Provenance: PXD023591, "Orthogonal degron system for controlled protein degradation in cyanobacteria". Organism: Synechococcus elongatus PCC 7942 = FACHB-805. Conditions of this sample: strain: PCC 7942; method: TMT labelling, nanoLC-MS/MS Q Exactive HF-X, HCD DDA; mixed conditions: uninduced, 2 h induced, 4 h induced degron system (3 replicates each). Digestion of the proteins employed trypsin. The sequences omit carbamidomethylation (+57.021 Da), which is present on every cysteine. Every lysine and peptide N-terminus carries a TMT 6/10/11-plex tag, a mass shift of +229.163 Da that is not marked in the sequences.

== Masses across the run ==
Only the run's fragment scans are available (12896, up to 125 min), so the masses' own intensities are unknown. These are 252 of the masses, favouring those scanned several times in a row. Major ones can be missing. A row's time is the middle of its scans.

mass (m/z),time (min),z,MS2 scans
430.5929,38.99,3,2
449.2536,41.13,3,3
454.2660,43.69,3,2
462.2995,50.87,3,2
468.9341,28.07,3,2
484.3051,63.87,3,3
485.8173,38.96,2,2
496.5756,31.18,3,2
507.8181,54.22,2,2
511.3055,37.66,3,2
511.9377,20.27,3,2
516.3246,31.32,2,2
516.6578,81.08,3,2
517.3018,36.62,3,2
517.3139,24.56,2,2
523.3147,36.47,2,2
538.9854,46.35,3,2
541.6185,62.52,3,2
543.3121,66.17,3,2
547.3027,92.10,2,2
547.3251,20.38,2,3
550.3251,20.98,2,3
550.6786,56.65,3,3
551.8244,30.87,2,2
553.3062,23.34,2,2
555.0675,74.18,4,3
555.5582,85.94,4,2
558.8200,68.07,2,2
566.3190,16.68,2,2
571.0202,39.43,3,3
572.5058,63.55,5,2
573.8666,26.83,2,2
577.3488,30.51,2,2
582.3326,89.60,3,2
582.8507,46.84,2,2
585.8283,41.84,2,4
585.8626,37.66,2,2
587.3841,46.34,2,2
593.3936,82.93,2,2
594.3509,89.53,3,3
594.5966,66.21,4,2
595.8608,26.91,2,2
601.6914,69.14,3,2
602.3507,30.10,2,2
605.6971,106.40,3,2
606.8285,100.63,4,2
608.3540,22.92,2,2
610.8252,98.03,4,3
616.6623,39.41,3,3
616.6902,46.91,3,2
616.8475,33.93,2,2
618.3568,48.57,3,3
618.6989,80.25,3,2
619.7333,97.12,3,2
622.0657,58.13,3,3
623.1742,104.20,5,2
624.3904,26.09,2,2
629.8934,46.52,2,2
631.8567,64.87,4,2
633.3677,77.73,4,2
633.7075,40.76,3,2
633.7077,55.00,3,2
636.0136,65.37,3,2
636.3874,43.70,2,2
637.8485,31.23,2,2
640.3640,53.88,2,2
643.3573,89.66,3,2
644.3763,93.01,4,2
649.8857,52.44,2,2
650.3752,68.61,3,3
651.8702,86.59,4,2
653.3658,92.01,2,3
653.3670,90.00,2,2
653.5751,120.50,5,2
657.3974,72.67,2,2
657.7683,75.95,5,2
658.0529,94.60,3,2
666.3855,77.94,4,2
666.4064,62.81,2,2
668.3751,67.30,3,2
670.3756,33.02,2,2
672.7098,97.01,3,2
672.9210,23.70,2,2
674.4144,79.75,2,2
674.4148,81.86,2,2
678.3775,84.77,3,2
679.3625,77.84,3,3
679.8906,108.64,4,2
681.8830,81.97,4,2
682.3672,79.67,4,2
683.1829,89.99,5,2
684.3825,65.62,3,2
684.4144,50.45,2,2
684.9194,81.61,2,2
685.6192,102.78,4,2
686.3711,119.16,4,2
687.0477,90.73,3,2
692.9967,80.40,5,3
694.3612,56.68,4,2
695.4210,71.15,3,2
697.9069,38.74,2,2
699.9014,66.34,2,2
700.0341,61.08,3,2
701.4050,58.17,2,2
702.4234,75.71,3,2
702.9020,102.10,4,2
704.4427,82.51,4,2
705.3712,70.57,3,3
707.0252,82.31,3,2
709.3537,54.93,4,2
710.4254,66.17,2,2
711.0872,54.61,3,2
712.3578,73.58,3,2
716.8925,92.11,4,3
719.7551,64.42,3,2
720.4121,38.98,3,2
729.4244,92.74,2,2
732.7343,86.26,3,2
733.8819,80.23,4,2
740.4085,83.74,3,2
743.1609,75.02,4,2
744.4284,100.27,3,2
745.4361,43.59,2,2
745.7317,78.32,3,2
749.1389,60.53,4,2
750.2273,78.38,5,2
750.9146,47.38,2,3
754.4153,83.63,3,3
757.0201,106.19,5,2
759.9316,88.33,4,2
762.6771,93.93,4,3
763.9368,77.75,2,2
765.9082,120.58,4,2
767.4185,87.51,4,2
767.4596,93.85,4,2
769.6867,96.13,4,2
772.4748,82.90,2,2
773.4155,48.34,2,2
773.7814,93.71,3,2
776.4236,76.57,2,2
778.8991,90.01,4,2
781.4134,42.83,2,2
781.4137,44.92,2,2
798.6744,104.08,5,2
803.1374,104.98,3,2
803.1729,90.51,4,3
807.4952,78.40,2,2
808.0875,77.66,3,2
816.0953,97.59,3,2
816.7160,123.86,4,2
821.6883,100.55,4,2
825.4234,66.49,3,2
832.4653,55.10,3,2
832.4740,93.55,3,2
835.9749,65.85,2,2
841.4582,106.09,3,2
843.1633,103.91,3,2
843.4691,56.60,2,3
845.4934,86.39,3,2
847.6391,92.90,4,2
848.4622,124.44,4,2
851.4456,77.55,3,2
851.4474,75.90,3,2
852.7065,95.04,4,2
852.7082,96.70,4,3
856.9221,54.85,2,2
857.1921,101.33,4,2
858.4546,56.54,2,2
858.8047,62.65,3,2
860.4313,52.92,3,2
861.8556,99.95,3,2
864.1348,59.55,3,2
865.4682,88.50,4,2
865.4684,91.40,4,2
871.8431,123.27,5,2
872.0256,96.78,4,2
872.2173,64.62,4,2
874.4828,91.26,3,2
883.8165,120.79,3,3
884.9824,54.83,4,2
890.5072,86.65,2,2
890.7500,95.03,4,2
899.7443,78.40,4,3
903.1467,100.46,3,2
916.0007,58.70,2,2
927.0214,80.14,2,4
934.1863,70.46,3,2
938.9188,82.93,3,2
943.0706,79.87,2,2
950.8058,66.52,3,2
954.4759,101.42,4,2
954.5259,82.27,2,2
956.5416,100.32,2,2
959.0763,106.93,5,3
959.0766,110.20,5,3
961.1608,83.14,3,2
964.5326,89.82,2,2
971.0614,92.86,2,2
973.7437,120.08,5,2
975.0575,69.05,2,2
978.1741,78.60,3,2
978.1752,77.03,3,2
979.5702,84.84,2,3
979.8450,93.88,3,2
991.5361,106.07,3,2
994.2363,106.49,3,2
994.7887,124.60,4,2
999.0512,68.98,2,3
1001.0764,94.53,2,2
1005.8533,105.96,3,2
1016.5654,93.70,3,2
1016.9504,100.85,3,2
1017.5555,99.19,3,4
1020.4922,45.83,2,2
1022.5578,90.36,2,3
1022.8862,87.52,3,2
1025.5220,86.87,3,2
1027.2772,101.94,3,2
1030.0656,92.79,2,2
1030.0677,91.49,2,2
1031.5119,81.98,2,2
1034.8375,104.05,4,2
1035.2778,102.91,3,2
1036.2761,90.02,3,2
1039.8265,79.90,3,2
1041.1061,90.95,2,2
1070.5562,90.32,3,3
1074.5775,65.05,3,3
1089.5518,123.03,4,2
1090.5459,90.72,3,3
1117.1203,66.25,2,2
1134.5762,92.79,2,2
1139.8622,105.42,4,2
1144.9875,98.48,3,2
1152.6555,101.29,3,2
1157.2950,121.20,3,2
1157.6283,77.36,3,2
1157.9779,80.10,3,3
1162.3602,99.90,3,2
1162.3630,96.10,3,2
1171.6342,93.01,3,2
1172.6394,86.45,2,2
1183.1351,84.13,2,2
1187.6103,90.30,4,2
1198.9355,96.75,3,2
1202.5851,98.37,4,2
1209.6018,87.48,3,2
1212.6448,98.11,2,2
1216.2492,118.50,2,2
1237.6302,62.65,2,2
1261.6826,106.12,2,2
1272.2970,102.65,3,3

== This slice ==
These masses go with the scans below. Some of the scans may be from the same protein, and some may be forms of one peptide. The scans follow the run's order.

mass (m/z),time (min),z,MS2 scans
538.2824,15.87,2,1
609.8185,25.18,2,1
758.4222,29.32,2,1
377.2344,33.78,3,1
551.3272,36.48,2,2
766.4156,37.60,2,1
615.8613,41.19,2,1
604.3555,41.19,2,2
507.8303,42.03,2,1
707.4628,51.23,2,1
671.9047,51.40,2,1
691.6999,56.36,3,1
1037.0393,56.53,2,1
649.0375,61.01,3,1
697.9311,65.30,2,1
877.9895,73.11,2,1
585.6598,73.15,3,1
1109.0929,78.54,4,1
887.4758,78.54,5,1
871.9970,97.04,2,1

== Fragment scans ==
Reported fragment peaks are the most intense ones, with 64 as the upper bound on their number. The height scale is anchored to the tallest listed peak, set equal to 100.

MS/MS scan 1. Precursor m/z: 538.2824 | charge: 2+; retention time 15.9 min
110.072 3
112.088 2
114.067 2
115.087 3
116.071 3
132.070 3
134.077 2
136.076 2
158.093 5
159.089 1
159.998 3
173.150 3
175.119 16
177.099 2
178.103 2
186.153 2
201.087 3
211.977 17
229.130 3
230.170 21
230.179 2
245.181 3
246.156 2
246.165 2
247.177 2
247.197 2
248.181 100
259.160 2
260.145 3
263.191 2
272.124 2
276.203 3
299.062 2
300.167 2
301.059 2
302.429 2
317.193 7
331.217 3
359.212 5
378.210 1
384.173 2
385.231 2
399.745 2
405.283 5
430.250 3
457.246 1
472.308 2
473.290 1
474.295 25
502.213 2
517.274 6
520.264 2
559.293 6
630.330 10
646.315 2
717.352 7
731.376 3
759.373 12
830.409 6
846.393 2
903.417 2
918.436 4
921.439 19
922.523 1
Assignment: EAEAEAAR
Estimated probability: 99%
Peak labels: 175.119: y1; 246.156: y2; 317.193: y3; 517.274: y5; 646.315: y6; 717.352: y7; 359.212: b1; 430.250: b2; 559.293: b3; 630.330: b4; 759.373: b5; 830.409: b6; 158.093: y1-17; 229.130: y2-17; 300.167: y3-17; 331.217: a1; 731.376: a5; 272.124: int. AEA; 112.088: R-17 immonium; 230.170: whole tag

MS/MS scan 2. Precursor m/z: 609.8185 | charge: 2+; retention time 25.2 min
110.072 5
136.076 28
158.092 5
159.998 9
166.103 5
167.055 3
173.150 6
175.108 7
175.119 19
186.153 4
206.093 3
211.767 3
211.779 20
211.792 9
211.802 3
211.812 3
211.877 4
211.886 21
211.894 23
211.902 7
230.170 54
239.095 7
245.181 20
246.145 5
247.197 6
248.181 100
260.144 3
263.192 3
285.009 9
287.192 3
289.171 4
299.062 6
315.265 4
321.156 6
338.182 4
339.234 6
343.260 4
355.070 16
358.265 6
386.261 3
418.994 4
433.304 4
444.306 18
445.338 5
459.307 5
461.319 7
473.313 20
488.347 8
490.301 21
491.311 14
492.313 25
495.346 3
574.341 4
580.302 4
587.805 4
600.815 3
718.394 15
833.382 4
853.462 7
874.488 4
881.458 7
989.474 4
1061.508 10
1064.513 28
Assignment: GVTSSGYYR
Estimated probability: 99%
Peak labels: 175.119: y1; 338.182: y2; 833.382: y7; 287.192: b1; 386.261: b2; 574.341: b4; 718.394: b6; 881.458: b7; 158.092: y1-17; 321.156: y2-17; 358.265: a2; 853.462: a7; 600.815: prec-18^2; 136.076: Y immonium; 230.170: whole tag

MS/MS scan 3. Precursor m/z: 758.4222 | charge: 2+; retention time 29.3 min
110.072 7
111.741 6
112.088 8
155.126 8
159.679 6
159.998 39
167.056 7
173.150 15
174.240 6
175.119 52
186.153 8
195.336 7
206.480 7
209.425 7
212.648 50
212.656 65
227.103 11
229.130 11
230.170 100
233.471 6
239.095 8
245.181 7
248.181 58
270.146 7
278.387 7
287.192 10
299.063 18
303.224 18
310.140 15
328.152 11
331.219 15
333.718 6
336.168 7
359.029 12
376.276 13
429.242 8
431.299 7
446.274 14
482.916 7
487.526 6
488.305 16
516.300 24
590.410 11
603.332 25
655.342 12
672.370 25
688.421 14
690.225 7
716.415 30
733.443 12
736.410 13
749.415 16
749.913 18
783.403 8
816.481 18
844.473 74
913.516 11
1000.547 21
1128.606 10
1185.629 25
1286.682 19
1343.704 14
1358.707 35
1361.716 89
Assignment: TGQSLQPETVAR
Estimated probability: 99%
Peak labels: 175.119: y1; 446.274: y4; 672.370: y6; 913.516: y8; 1000.547: y9; 1128.606: y10; 1185.629: y11; 331.219: b1; 516.300: b3; 603.332: b4; 716.415: b5; 844.473: b6; 229.130: y2-17; 655.342: y6-17; 783.403: y7-17; 303.224: a1; 488.305: a3; 688.421: a5; 816.481: a6; 749.415: prec-18^2; 749.913: prec-17^2; 310.140: int. PET-18; 328.152: int. PET; 112.088: R-17 immonium; 230.170: whole tag

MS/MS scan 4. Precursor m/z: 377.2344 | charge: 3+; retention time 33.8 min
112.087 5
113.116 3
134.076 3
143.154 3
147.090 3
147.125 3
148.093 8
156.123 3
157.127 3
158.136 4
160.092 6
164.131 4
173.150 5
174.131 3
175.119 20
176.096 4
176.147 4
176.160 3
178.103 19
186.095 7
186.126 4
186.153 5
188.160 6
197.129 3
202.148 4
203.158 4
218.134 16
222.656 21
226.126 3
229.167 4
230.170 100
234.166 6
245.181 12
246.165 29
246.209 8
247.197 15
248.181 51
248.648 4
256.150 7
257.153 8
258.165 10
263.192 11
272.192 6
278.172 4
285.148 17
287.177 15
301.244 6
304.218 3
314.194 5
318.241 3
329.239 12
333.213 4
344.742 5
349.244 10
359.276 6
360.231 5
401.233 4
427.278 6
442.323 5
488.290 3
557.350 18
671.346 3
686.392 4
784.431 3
Assignment: VLDELRR
Estimated probability: 99%
Peak labels: 175.119: y1; 222.656: y3^2; 287.177: y4^2; 401.233: y6^2; 329.239: b1; 442.323: b2; 557.350: b3; 686.392: b4; 314.194: y2-17; 427.278: y3-17; 278.172: y4-18^2; 671.346: y5-17; 784.431: y6-17; 301.244: a1; 112.087: R-17 immonium; 230.170: whole tag

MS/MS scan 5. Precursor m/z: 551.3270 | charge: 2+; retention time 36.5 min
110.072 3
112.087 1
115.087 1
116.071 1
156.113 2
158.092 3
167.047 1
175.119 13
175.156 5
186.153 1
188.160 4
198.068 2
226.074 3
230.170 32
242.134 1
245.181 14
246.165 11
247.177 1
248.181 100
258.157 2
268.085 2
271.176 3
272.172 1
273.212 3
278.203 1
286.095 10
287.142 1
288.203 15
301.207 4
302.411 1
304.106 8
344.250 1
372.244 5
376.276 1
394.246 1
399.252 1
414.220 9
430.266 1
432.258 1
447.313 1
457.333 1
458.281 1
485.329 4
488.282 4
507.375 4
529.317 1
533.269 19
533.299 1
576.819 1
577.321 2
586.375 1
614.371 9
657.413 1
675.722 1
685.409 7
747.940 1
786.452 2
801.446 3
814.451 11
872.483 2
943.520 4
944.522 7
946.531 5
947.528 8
Assignment: AAIEAEIR
Estimated probability: 99%
Peak labels: 175.119: y1; 288.203: y2; 488.282: y4; 801.446: y7; 301.207: b1; 372.244: b2; 485.329: b3; 614.371: b4; 685.409: b5; 814.451: b6; 158.092: y1-17; 271.176: y2-17; 273.212: a1; 344.250: a2; 457.333: a3; 586.375: a4; 657.413: a5; 786.452: a6; 112.087: R-17 immonium; 230.170: whole tag

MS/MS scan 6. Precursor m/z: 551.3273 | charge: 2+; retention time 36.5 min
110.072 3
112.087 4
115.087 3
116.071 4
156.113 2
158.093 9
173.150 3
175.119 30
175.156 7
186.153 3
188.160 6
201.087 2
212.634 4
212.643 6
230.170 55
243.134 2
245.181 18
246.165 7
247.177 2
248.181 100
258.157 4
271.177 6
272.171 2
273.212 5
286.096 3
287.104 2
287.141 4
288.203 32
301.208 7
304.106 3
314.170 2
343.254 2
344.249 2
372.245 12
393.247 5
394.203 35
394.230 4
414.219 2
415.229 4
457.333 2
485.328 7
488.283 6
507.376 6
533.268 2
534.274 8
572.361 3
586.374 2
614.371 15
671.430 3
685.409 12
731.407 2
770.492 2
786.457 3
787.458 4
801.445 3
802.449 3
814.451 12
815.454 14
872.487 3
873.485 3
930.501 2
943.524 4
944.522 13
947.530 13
The same precursor as scan 5 and at about the same time. Shared peaks include scan 5's b3, b4, b5, b6, y1, y2, y4 and y7.
Assignment: AAIEAEIR
Estimated probability: 99%
Peak labels: 175.119: y1; 288.203: y2; 488.283: y4; 801.445: y7; 301.208: b1; 372.245: b2; 485.328: b3; 614.371: b4; 685.409: b5; 814.451: b6; 158.093: y1-17; 271.177: y2-17; 273.212: a1; 344.249: a2; 457.333: a3; 586.374: a4; 786.457: a6; 314.170: int. AIE; 112.087: R-17 immonium; 230.170: whole tag

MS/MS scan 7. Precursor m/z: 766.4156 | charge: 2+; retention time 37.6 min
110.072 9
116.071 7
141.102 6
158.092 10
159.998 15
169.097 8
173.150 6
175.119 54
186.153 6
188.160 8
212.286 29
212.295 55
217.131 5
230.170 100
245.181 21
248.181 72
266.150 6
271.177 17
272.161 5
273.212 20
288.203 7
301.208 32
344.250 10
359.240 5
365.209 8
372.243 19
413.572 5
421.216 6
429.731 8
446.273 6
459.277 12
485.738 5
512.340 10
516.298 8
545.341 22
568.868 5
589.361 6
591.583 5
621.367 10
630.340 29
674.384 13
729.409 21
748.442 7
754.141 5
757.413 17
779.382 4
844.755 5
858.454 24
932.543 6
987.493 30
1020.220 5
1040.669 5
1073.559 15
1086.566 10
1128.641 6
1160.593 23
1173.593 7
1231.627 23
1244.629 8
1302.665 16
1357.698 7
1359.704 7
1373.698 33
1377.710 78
Assignment: AASGNVEEVSALR
Estimated probability: 99%
Peak labels: 175.119: y1; 288.203: y2; 359.240: y3; 446.273: y4; 545.341: y5; 674.384: y6; 1073.559: y10; 1160.593: y11; 1231.627: y12; 301.208: b1; 372.243: b2; 459.277: b3; 516.298: b4; 630.340: b5; 729.409: b6; 858.454: b7; 987.493: b8; 1086.566: b9; 1173.593: b10; 1244.629: b11; 158.092: y1-17; 271.177: y2-17; 273.212: a1; 344.250: a2; 757.413: prec-18^2; 272.161: int. SAL; 230.170: whole tag

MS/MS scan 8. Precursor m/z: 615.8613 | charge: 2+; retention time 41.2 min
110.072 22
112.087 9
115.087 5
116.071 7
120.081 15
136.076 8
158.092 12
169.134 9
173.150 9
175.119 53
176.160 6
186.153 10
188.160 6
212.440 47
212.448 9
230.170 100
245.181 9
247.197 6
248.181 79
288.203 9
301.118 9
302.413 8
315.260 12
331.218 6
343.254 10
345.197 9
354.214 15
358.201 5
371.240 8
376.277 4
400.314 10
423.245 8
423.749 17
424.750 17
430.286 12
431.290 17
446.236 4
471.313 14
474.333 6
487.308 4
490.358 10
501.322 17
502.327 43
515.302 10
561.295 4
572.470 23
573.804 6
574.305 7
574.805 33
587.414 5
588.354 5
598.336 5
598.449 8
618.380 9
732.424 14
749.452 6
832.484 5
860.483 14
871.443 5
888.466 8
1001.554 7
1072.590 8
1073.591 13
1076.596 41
Assignment: IQFNQPVR
Estimated probability: 99%
Peak labels: 175.119: y1; 371.240: y3; 888.466: y7; 343.254: b1; 471.313: b2; 618.380: b3; 732.424: b4; 860.483: b5; 158.092: y1-17; 354.214: y3-17; 871.443: y7-17; 315.260: a1; 832.484: a5; 112.087: R-17 immonium; 120.081: F immonium; 230.170: whole tag

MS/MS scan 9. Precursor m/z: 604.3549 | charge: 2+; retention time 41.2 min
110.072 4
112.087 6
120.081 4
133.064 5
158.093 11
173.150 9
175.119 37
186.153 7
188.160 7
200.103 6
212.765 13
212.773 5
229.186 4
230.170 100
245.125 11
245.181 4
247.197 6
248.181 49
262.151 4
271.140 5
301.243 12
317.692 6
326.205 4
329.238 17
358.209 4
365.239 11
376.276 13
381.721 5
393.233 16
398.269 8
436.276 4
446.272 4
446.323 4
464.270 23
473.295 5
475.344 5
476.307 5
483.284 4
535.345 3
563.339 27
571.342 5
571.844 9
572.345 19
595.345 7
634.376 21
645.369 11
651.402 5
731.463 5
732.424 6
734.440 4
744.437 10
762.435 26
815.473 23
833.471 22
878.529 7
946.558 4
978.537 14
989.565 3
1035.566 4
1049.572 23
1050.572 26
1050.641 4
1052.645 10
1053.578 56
Assignment: YAVAQALSR
Estimated probability: 99%
Peak labels: 175.119: y1; 262.151: y2; 446.272: y4; 645.369: y6; 744.437: y7; 815.473: y8; 393.233: b1; 464.270: b2; 563.339: b3; 634.376: b4; 762.435: b5; 833.471: b6; 946.558: b7; 158.093: y1-17; 245.125: y2-17; 358.209: y3-17; 365.239: a1; 436.276: a2; 535.345: a3; 734.440: a5; 595.345: prec-18^2; 271.140: int. AQA; 112.087: R-17 immonium; 230.170: whole tag

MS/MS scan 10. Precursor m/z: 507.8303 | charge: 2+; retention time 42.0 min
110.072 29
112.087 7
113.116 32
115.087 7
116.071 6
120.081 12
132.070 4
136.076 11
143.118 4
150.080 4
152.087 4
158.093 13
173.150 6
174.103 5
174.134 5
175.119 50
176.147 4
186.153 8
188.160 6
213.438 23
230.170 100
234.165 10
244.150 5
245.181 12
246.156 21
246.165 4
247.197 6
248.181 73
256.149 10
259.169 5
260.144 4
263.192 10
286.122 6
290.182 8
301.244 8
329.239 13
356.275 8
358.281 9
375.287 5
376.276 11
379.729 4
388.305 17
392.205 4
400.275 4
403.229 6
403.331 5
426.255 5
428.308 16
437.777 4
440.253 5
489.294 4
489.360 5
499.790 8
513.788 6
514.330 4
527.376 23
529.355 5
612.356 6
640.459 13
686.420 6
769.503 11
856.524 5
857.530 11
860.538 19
Assignment: VVVLEAR
Estimated probability: 99%
Peak labels: 175.119: y1; 246.156: y2; 686.420: y6; 329.239: b1; 428.308: b2; 527.376: b3; 640.459: b4; 769.503: b5; 158.093: y1-17; 301.244: a1; 112.087: R-17 immonium; 230.170: whole tag

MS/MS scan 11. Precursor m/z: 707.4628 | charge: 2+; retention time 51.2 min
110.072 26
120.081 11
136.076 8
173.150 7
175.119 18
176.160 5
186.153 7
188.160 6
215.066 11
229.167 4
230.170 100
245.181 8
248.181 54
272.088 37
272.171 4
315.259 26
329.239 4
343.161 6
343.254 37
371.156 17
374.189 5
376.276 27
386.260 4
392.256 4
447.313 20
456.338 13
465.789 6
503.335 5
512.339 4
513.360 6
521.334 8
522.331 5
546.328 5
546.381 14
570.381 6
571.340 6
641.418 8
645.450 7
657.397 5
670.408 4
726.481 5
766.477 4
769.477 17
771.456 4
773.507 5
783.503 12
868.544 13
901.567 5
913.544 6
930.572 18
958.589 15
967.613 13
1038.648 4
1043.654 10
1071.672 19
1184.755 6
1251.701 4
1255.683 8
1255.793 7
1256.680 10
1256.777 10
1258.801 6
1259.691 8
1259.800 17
Assignment: IIGGAQVVAK
Estimated probability: 99%
Peak labels: 376.276: y1; 447.313: y2; 546.381: y3; 645.450: y4; 773.507: y5; 901.567: y7; 958.589: y8; 1071.672: y9; 343.254: b1; 456.338: b2; 513.360: b3; 570.381: b4; 641.418: b5; 769.477: b6; 868.544: b7; 967.613: b8; 1038.648: b9; 315.259: a1; 230.170: whole tag

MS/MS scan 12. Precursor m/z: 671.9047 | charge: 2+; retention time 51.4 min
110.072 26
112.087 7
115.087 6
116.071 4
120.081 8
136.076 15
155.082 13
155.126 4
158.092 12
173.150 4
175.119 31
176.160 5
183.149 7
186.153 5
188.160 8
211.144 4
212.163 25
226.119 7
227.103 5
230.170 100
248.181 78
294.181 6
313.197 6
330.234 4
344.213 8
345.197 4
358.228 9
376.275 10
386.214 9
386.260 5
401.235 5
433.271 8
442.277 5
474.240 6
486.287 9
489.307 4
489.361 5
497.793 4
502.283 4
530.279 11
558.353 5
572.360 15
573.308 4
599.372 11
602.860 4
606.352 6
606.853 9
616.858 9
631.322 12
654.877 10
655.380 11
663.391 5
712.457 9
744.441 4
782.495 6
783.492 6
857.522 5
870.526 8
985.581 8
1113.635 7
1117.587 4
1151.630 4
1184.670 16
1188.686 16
Assignment: QQLLASLQGR
Estimated probability: 99%
Peak labels: 175.119: y1; 744.441: y7; 857.522: y8; 985.581: y9; 358.228: b1; 486.287: b2; 599.372: b3; 712.457: b4; 783.492: b5; 870.526: b6; 158.092: y1-17; 330.234: a1; 663.391: prec-17^2; 112.087: R-17 immonium; 230.170: whole tag

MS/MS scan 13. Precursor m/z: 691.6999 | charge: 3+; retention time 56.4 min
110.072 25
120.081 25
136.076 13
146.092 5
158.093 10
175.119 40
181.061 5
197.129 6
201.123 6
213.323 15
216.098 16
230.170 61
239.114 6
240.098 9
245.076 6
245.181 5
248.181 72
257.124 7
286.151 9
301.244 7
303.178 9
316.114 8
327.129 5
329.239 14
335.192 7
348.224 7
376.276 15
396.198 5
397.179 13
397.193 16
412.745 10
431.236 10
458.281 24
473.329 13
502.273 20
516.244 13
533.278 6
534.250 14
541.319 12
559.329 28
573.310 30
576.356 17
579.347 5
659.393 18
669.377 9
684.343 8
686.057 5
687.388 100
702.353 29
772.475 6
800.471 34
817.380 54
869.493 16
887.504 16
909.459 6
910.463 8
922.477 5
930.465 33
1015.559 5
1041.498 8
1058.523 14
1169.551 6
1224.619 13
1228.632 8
Assignment: VETQLSQQLDEAAQQR
Estimated probability: 99%
Peak labels: 175.119: y1; 303.178: y2; 431.236: y3; 502.273: y4; 573.310: y5; 702.353: y6; 817.380: y7; 930.465: y8; 1058.523: y9; 329.239: b1; 458.281: b2; 559.329: b3; 687.388: b4; 800.471: b5; 887.504: b6; 1015.559: b7; 158.093: y1-17; 286.151: y2-17; 684.343: y6-18; 1041.498: y9-17; 1169.551: y10-17; 541.319: b3-18; 669.377: b4-18; 869.493: b6-18; 301.244: a1; 659.393: a4; 772.475: a5; 201.123: int. LS; 216.098: int. SQ; 245.076: int. DE; 257.124: int. QQ; 316.114: int. DEA; 230.170: whole tag

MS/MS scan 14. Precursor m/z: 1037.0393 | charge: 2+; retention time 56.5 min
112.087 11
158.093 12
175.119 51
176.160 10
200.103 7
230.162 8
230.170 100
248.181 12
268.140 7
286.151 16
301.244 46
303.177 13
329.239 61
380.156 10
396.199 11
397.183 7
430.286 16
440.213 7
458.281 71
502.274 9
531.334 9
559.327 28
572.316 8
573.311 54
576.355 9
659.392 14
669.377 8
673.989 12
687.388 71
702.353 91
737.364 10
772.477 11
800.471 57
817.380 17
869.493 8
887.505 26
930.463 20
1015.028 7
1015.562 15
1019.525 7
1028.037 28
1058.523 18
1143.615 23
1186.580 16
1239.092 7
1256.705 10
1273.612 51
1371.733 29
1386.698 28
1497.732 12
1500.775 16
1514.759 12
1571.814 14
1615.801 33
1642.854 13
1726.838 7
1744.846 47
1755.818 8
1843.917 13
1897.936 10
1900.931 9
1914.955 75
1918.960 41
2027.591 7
The same neutral mass as scan 13, in a different charge state and at about the same time. Recurring here: that scan's y1, y2, y4, y5, y6, y7, y8 and y9.
Assignment: VETQLSQQLDEAAQQR
Estimated probability: 99%
Peak labels: 175.119: y1; 303.177: y2; 502.274: y4; 573.311: y5; 702.353: y6; 817.380: y7; 930.463: y8; 1058.523: y9; 1186.580: y10; 1273.612: y11; 1386.698: y12; 1514.759: y13; 1615.801: y14; 1744.846: y15; 329.239: b1; 458.281: b2; 559.327: b3; 687.388: b4; 800.471: b5; 887.505: b6; 1015.562: b7; 1143.615: b8; 1256.705: b9; 1371.733: b10; 1500.775: b11; 1571.814: b12; 1642.854: b13; 158.093: y1-17; 286.151: y2-17; 1497.732: y13-17; 1726.838: y15-18; 669.377: b4-18; 869.493: b6-18; 301.244: a1; 430.286: a2; 531.334: a3; 659.392: a4; 772.477: a5; 1028.037: prec-18^2; 200.103: int. AQ; 112.087: R-17 immonium; 230.170: whole tag

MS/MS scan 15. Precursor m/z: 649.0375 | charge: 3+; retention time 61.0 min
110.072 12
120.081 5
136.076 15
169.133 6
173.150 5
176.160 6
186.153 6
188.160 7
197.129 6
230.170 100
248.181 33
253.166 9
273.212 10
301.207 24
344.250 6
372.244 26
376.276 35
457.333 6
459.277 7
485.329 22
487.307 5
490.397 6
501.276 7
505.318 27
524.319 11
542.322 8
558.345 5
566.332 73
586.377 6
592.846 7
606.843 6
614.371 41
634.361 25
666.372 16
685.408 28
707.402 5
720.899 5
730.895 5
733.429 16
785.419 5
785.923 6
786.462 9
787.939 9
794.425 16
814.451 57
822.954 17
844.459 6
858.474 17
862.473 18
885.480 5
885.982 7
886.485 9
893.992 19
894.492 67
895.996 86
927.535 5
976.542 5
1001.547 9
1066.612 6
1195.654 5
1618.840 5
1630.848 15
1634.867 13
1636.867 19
Against scan 6, this peptide measures about 843.45 Da heavier. The peaks in common include scan 6's b1, b2, b3, b4, b5 and b6.
Assignment: AAIEAEIREVEEK
Estimated probability: 99%
Peak labels: 376.276: y1; 505.318: y2; 253.166: y2^2; 634.361: y3; 733.429: y4; 862.473: y5; 566.332: y7^2; 666.372: y9^2; 730.895: y10^2; 822.954: y12^2; 301.207: b1; 372.244: b2; 485.329: b3; 614.371: b4; 685.408: b5; 814.451: b6; 927.535: b7; 542.322: b8^2; 606.843: b9^2; 720.899: b11^2; 785.419: b12^2; 487.307: y2-18; 844.459: y5-18; 1001.547: y6-17; 501.276: y6-17^2; 1066.612: b8-17; 1195.654: b9-17; 273.212: a1; 344.250: a2; 457.333: a3; 586.377: a4; 230.170: whole tag; 785.923: b12^2+i

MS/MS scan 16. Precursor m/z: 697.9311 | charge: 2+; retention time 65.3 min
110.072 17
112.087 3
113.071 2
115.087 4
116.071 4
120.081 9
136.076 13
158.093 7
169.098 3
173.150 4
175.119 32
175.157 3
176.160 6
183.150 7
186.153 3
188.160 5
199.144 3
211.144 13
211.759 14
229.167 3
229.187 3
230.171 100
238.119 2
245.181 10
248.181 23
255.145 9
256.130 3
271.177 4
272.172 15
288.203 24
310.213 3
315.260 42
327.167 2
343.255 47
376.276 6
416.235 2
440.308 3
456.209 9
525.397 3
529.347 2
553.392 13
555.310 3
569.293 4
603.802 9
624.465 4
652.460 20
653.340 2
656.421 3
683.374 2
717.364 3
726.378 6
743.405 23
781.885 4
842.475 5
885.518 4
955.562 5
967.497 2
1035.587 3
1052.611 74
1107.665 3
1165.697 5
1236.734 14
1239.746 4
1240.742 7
Assignment: LPLVPASAEIR
Estimated probability: 99%
Peak labels: 175.119: y1; 288.203: y2; 743.405: y7; 842.475: y8; 955.562: y9; 1052.611: y10; 343.255: b1; 440.308: b2; 553.392: b3; 652.460: b4; 1107.665: b9; 158.093: y1-17; 271.177: y2-17; 726.378: y7-17; 1035.587: y10-17; 315.260: a1; 525.397: a3; 624.465: a4; 169.098: int. PA; 183.150: int. PL-28; 211.144: int. PL; 238.119: int. PAS-18; 256.130: int. PAS; 310.213: int. PLV; 327.167: int. PASA; 456.209: int. PASAE; 569.293: int. PASAEI; 112.087: R-17 immonium; 230.171: whole tag

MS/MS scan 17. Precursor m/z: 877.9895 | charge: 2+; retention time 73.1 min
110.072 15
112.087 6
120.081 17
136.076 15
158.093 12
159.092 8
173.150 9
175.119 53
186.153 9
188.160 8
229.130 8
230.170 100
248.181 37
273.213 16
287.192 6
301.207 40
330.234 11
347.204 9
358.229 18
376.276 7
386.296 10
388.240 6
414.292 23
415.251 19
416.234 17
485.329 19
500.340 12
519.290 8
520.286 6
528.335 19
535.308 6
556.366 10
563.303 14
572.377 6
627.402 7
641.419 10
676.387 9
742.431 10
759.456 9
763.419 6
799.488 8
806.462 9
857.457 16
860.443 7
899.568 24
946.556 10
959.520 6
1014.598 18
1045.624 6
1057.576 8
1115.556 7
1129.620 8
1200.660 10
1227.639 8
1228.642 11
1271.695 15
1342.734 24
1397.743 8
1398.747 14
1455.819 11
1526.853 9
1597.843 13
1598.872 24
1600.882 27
Assignment: QGILTGFVYAETAR
Estimated probability: 99%
Peak labels: 175.119: y1; 347.204: y3; 1227.639: y11; 1397.743: y13; 358.229: b1; 415.251: b2; 528.335: b3; 641.419: b4; 799.488: b6; 946.556: b7; 1045.624: b8; 158.093: y1-17; 229.130: y2-17; 330.234: a1; 500.340: a3; 112.087: R-17 immonium; 120.081: F immonium; 136.076: Y immonium; 230.170: whole tag; 1228.642: y11+i
Probably mixed in: AIAAADDVTLVGAIAR (2+), giving 414.292: b2; 485.329: b3; 556.366: b4; 627.402: b5; 742.431: b6; 857.457: b7; 899.568: y9; 1014.598: y10; 1057.576: b9; 1129.620: y11; 1200.660: y12; 1271.695: y13; 1342.734: y14; 1455.819: y15

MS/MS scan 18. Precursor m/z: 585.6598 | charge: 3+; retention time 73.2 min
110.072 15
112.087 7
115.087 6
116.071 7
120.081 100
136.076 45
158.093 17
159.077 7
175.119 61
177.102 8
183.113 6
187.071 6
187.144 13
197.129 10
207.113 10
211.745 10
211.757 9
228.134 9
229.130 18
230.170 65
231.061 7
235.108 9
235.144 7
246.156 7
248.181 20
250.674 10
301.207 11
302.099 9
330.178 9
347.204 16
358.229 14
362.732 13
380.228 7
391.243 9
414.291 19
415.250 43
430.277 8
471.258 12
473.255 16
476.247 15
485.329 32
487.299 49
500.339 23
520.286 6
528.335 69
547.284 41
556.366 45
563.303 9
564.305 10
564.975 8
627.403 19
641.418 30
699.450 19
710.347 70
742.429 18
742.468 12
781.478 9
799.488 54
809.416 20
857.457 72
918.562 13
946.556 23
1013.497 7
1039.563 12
The same neutral mass as scan 17, at another charge and at about the same time. Shared peaks include that scan's b1, b2, b3, b4, b6, b7, y1 and y3.
Assignment: QGILTGFVYAETAR
Estimated probability: 99%
Peak labels: 175.119: y1; 246.156: y2; 347.204: y3; 476.247: y4; 547.284: y5; 710.347: y6; 809.416: y7; 1013.497: y9; 358.229: b1; 415.250: b2; 528.335: b3; 641.418: b4; 742.468: b5; 799.488: b6; 946.556: b7; 158.093: y1-17; 229.130: y2-17; 330.178: y3-17; 781.478: b6-18; 500.339: a3; 918.562: a7; 159.077: int. TG; 207.113: int. YA-28; 235.108: int. YA; 112.087: R-17 immonium; 120.081: F immonium; 136.076: Y immonium; 230.170: whole tag
Probably mixed in: AIAAADDVTLVGAIAR (3+), giving 414.291: b2; 430.277: y4; 485.329: b3; 487.299: y5; 556.366: b4; 627.403: b5; 699.450: y7; 742.429: b6; 857.457: b7

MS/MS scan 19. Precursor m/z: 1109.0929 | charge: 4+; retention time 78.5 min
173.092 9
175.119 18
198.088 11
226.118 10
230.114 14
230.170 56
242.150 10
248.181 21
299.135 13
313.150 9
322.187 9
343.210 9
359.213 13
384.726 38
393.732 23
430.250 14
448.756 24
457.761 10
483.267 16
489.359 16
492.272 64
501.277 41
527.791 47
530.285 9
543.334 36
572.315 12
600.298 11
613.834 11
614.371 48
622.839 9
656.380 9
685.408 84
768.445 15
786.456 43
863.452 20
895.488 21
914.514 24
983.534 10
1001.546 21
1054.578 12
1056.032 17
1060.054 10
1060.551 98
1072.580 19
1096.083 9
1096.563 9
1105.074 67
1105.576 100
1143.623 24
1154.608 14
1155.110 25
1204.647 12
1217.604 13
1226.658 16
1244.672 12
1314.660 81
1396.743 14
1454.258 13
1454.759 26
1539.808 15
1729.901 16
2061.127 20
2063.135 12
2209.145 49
Assignment: EAIAATQSAATLGLNGSLQVVPYYNKPPQEGLYAHFR
Estimated probability: 99%
Peak labels: 175.119: y1; 322.187: y2; 530.285: y4; 863.452: y7; 1217.604: y10; 1314.660: y11; 2209.145: y16; 1105.074: y16^2; 1154.608: y17^2; 1396.743: y22^2; 359.213: b1; 430.250: b2; 543.334: b3; 614.371: b4; 685.408: b5; 786.456: b6; 914.514: b7; 1001.546: b8; 1072.580: b9; 1143.623: b10; 1244.672: b11; 600.298: y10-18^2; 1096.563: y16-17^2; 768.445: b6-18; 983.534: b8-18; 1054.578: b9-18; 1226.658: b11-18; 173.092: int. AT; 226.118: int. PQ; 230.114: int. TQ; 242.150: int. LQ; 895.488: int. PYYNK; 230.170: whole tag; 1105.576: y16^2+i; 1155.110: y17^2+i

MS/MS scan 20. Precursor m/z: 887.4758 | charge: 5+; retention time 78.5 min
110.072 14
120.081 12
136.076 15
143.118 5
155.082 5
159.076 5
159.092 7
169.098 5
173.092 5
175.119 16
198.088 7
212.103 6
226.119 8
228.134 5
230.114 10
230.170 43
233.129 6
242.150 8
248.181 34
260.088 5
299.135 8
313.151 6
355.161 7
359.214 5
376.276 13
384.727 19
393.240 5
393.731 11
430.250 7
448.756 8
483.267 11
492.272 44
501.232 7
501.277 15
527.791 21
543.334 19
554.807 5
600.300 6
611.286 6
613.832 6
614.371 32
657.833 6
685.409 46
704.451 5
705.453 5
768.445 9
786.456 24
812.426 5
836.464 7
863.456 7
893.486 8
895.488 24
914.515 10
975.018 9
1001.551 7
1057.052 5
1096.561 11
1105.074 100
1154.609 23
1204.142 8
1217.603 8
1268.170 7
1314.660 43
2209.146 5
The same neutral mass as scan 19, in a different charge state and at about the same time. Shared peaks include scan 19's b8, y1, y7, y10, y11, y16, y16^2 and y17^2.
Assignment: EAIAATQSAATLGLNGSLQVVPYYNKPPQEGLYAHFR
Estimated probability: 99%
Peak labels: 175.119: y1; 863.456: y7; 1217.603: y10; 1314.660: y11; 657.833: y11^2; 836.464: y12^2; 893.486: y13^2; 975.018: y14^2; 2209.146: y16; 1105.074: y16^2; 1154.609: y17^2; 1204.142: y18^2; 1268.170: y19^2; 359.214: b1; 430.250: b2; 543.334: b3; 614.371: b4; 685.409: b5; 786.456: b6; 914.515: b7; 1001.551: b8; 600.300: y10-18^2; 1096.561: y16-17^2; 768.445: b6-18; 155.082: int. AT-18; 159.076: int. SA; 173.092: int. AT; 212.103: int. TQ-18; 226.119: int. PQ; 228.134: int. LN; 230.114: int. TQ; 242.150: int. LQ; 355.161: int. PQE; 895.488: int. PYYNK; 110.072: H immonium; 120.081: F immonium; 136.076: Y immonium; 230.170: whole tag

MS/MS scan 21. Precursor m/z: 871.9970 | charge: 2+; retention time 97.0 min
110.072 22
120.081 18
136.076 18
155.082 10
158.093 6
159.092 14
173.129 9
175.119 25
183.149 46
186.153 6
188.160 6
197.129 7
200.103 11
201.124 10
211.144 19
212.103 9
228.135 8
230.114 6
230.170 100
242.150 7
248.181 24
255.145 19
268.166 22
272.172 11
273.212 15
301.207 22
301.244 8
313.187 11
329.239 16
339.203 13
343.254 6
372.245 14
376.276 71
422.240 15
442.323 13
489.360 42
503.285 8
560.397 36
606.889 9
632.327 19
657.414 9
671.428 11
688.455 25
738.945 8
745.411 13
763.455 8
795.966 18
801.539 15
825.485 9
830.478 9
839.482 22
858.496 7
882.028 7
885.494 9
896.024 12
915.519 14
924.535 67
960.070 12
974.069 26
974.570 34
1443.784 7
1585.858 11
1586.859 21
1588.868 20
Assignment: AAMELLGWSIGLPR
Estimated probability: 99%
Peak labels: 175.119: y1; 272.172: y2; 885.494: y8; 301.207: b1; 372.245: b2; 503.285: b3; 632.327: b4; 745.411: b5; 858.496: b6; 915.519: b7; 158.093: y1-17; 255.145: y2-17; 273.212: a1; 159.092: W immonium; 230.170: whole tag

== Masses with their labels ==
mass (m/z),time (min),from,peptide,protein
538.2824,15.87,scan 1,EAEAEAAR,atpF
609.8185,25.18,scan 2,GVTSSGYYR,Flavin-containing monoamine oxidase (Q31RB8)
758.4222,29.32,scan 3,TGQSLQPETVAR,dapA
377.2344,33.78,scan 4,VLDELRR,atpF
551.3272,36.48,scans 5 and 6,AAIEAEIR,atpF
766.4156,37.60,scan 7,AASGNVEEVSALR,dapA
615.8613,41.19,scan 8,IQFNQPVR,Flavin-containing monoamine oxidase (Q31RB8)
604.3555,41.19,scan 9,YAVAQALSR,atpF
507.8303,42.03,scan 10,VVVLEAR,Flavin-containing monoamine oxidase (Q31RB8)
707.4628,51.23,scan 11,IIGGAQVVAK,Flavin-containing monoamine oxidase (Q31RB8)
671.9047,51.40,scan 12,QQLLASLQGR,Flavin-containing monoamine oxidase (Q31RB8)
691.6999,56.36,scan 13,VETQLSQQLDEAAQQR,atpF
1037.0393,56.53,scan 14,VETQLSQQLDEAAQQR,atpF
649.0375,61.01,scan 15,AAIEAEIREVEEK,atpF
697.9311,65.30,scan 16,LPLVPASAEIR,dapA
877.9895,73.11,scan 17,QGILTGFVYAETAR,Flavin-containing monoamine oxidase (Q31RB8)
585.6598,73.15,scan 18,QGILTGFVYAETAR,Flavin-containing monoamine oxidase (Q31RB8)
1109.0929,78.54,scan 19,EAIAATQSAATLGLNGSLQVVPYYNKPPQEGLYAHFR,dapA
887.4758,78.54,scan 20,EAIAATQSAATLGLNGSLQVVPYYNKPPQEGLYAHFR,dapA
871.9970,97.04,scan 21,AAMELLGWSIGLPR,dapA

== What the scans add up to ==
- Scans 1, 4, 5, 6, 9, 13, 14 and 15: 6 peptides of ATP synthase subunit b (atpF, Q31RF3). These scans cover residues 53-65, 82-89 and 131-162 of its 171 residues.
- Scans 2, 8, 10, 11, 12, 17 and 18: 6 peptides of Flavin-containing monoamine oxidase (Synpcc7942_0369, Q31RB8). These scans cover residues 61-67, 123-131, 242-251, 261-268, 368-381 and 393-402 of its 484 residues.
- Scans 3, 7, 16, 19, 20 and 21: 5 peptides of 4-hydroxy-tetrahydrodipicolinate synthase (dapA, Q31M42). These scans cover residues 89-125, 145-156, 168-180 and 260-284 of its 299 residues.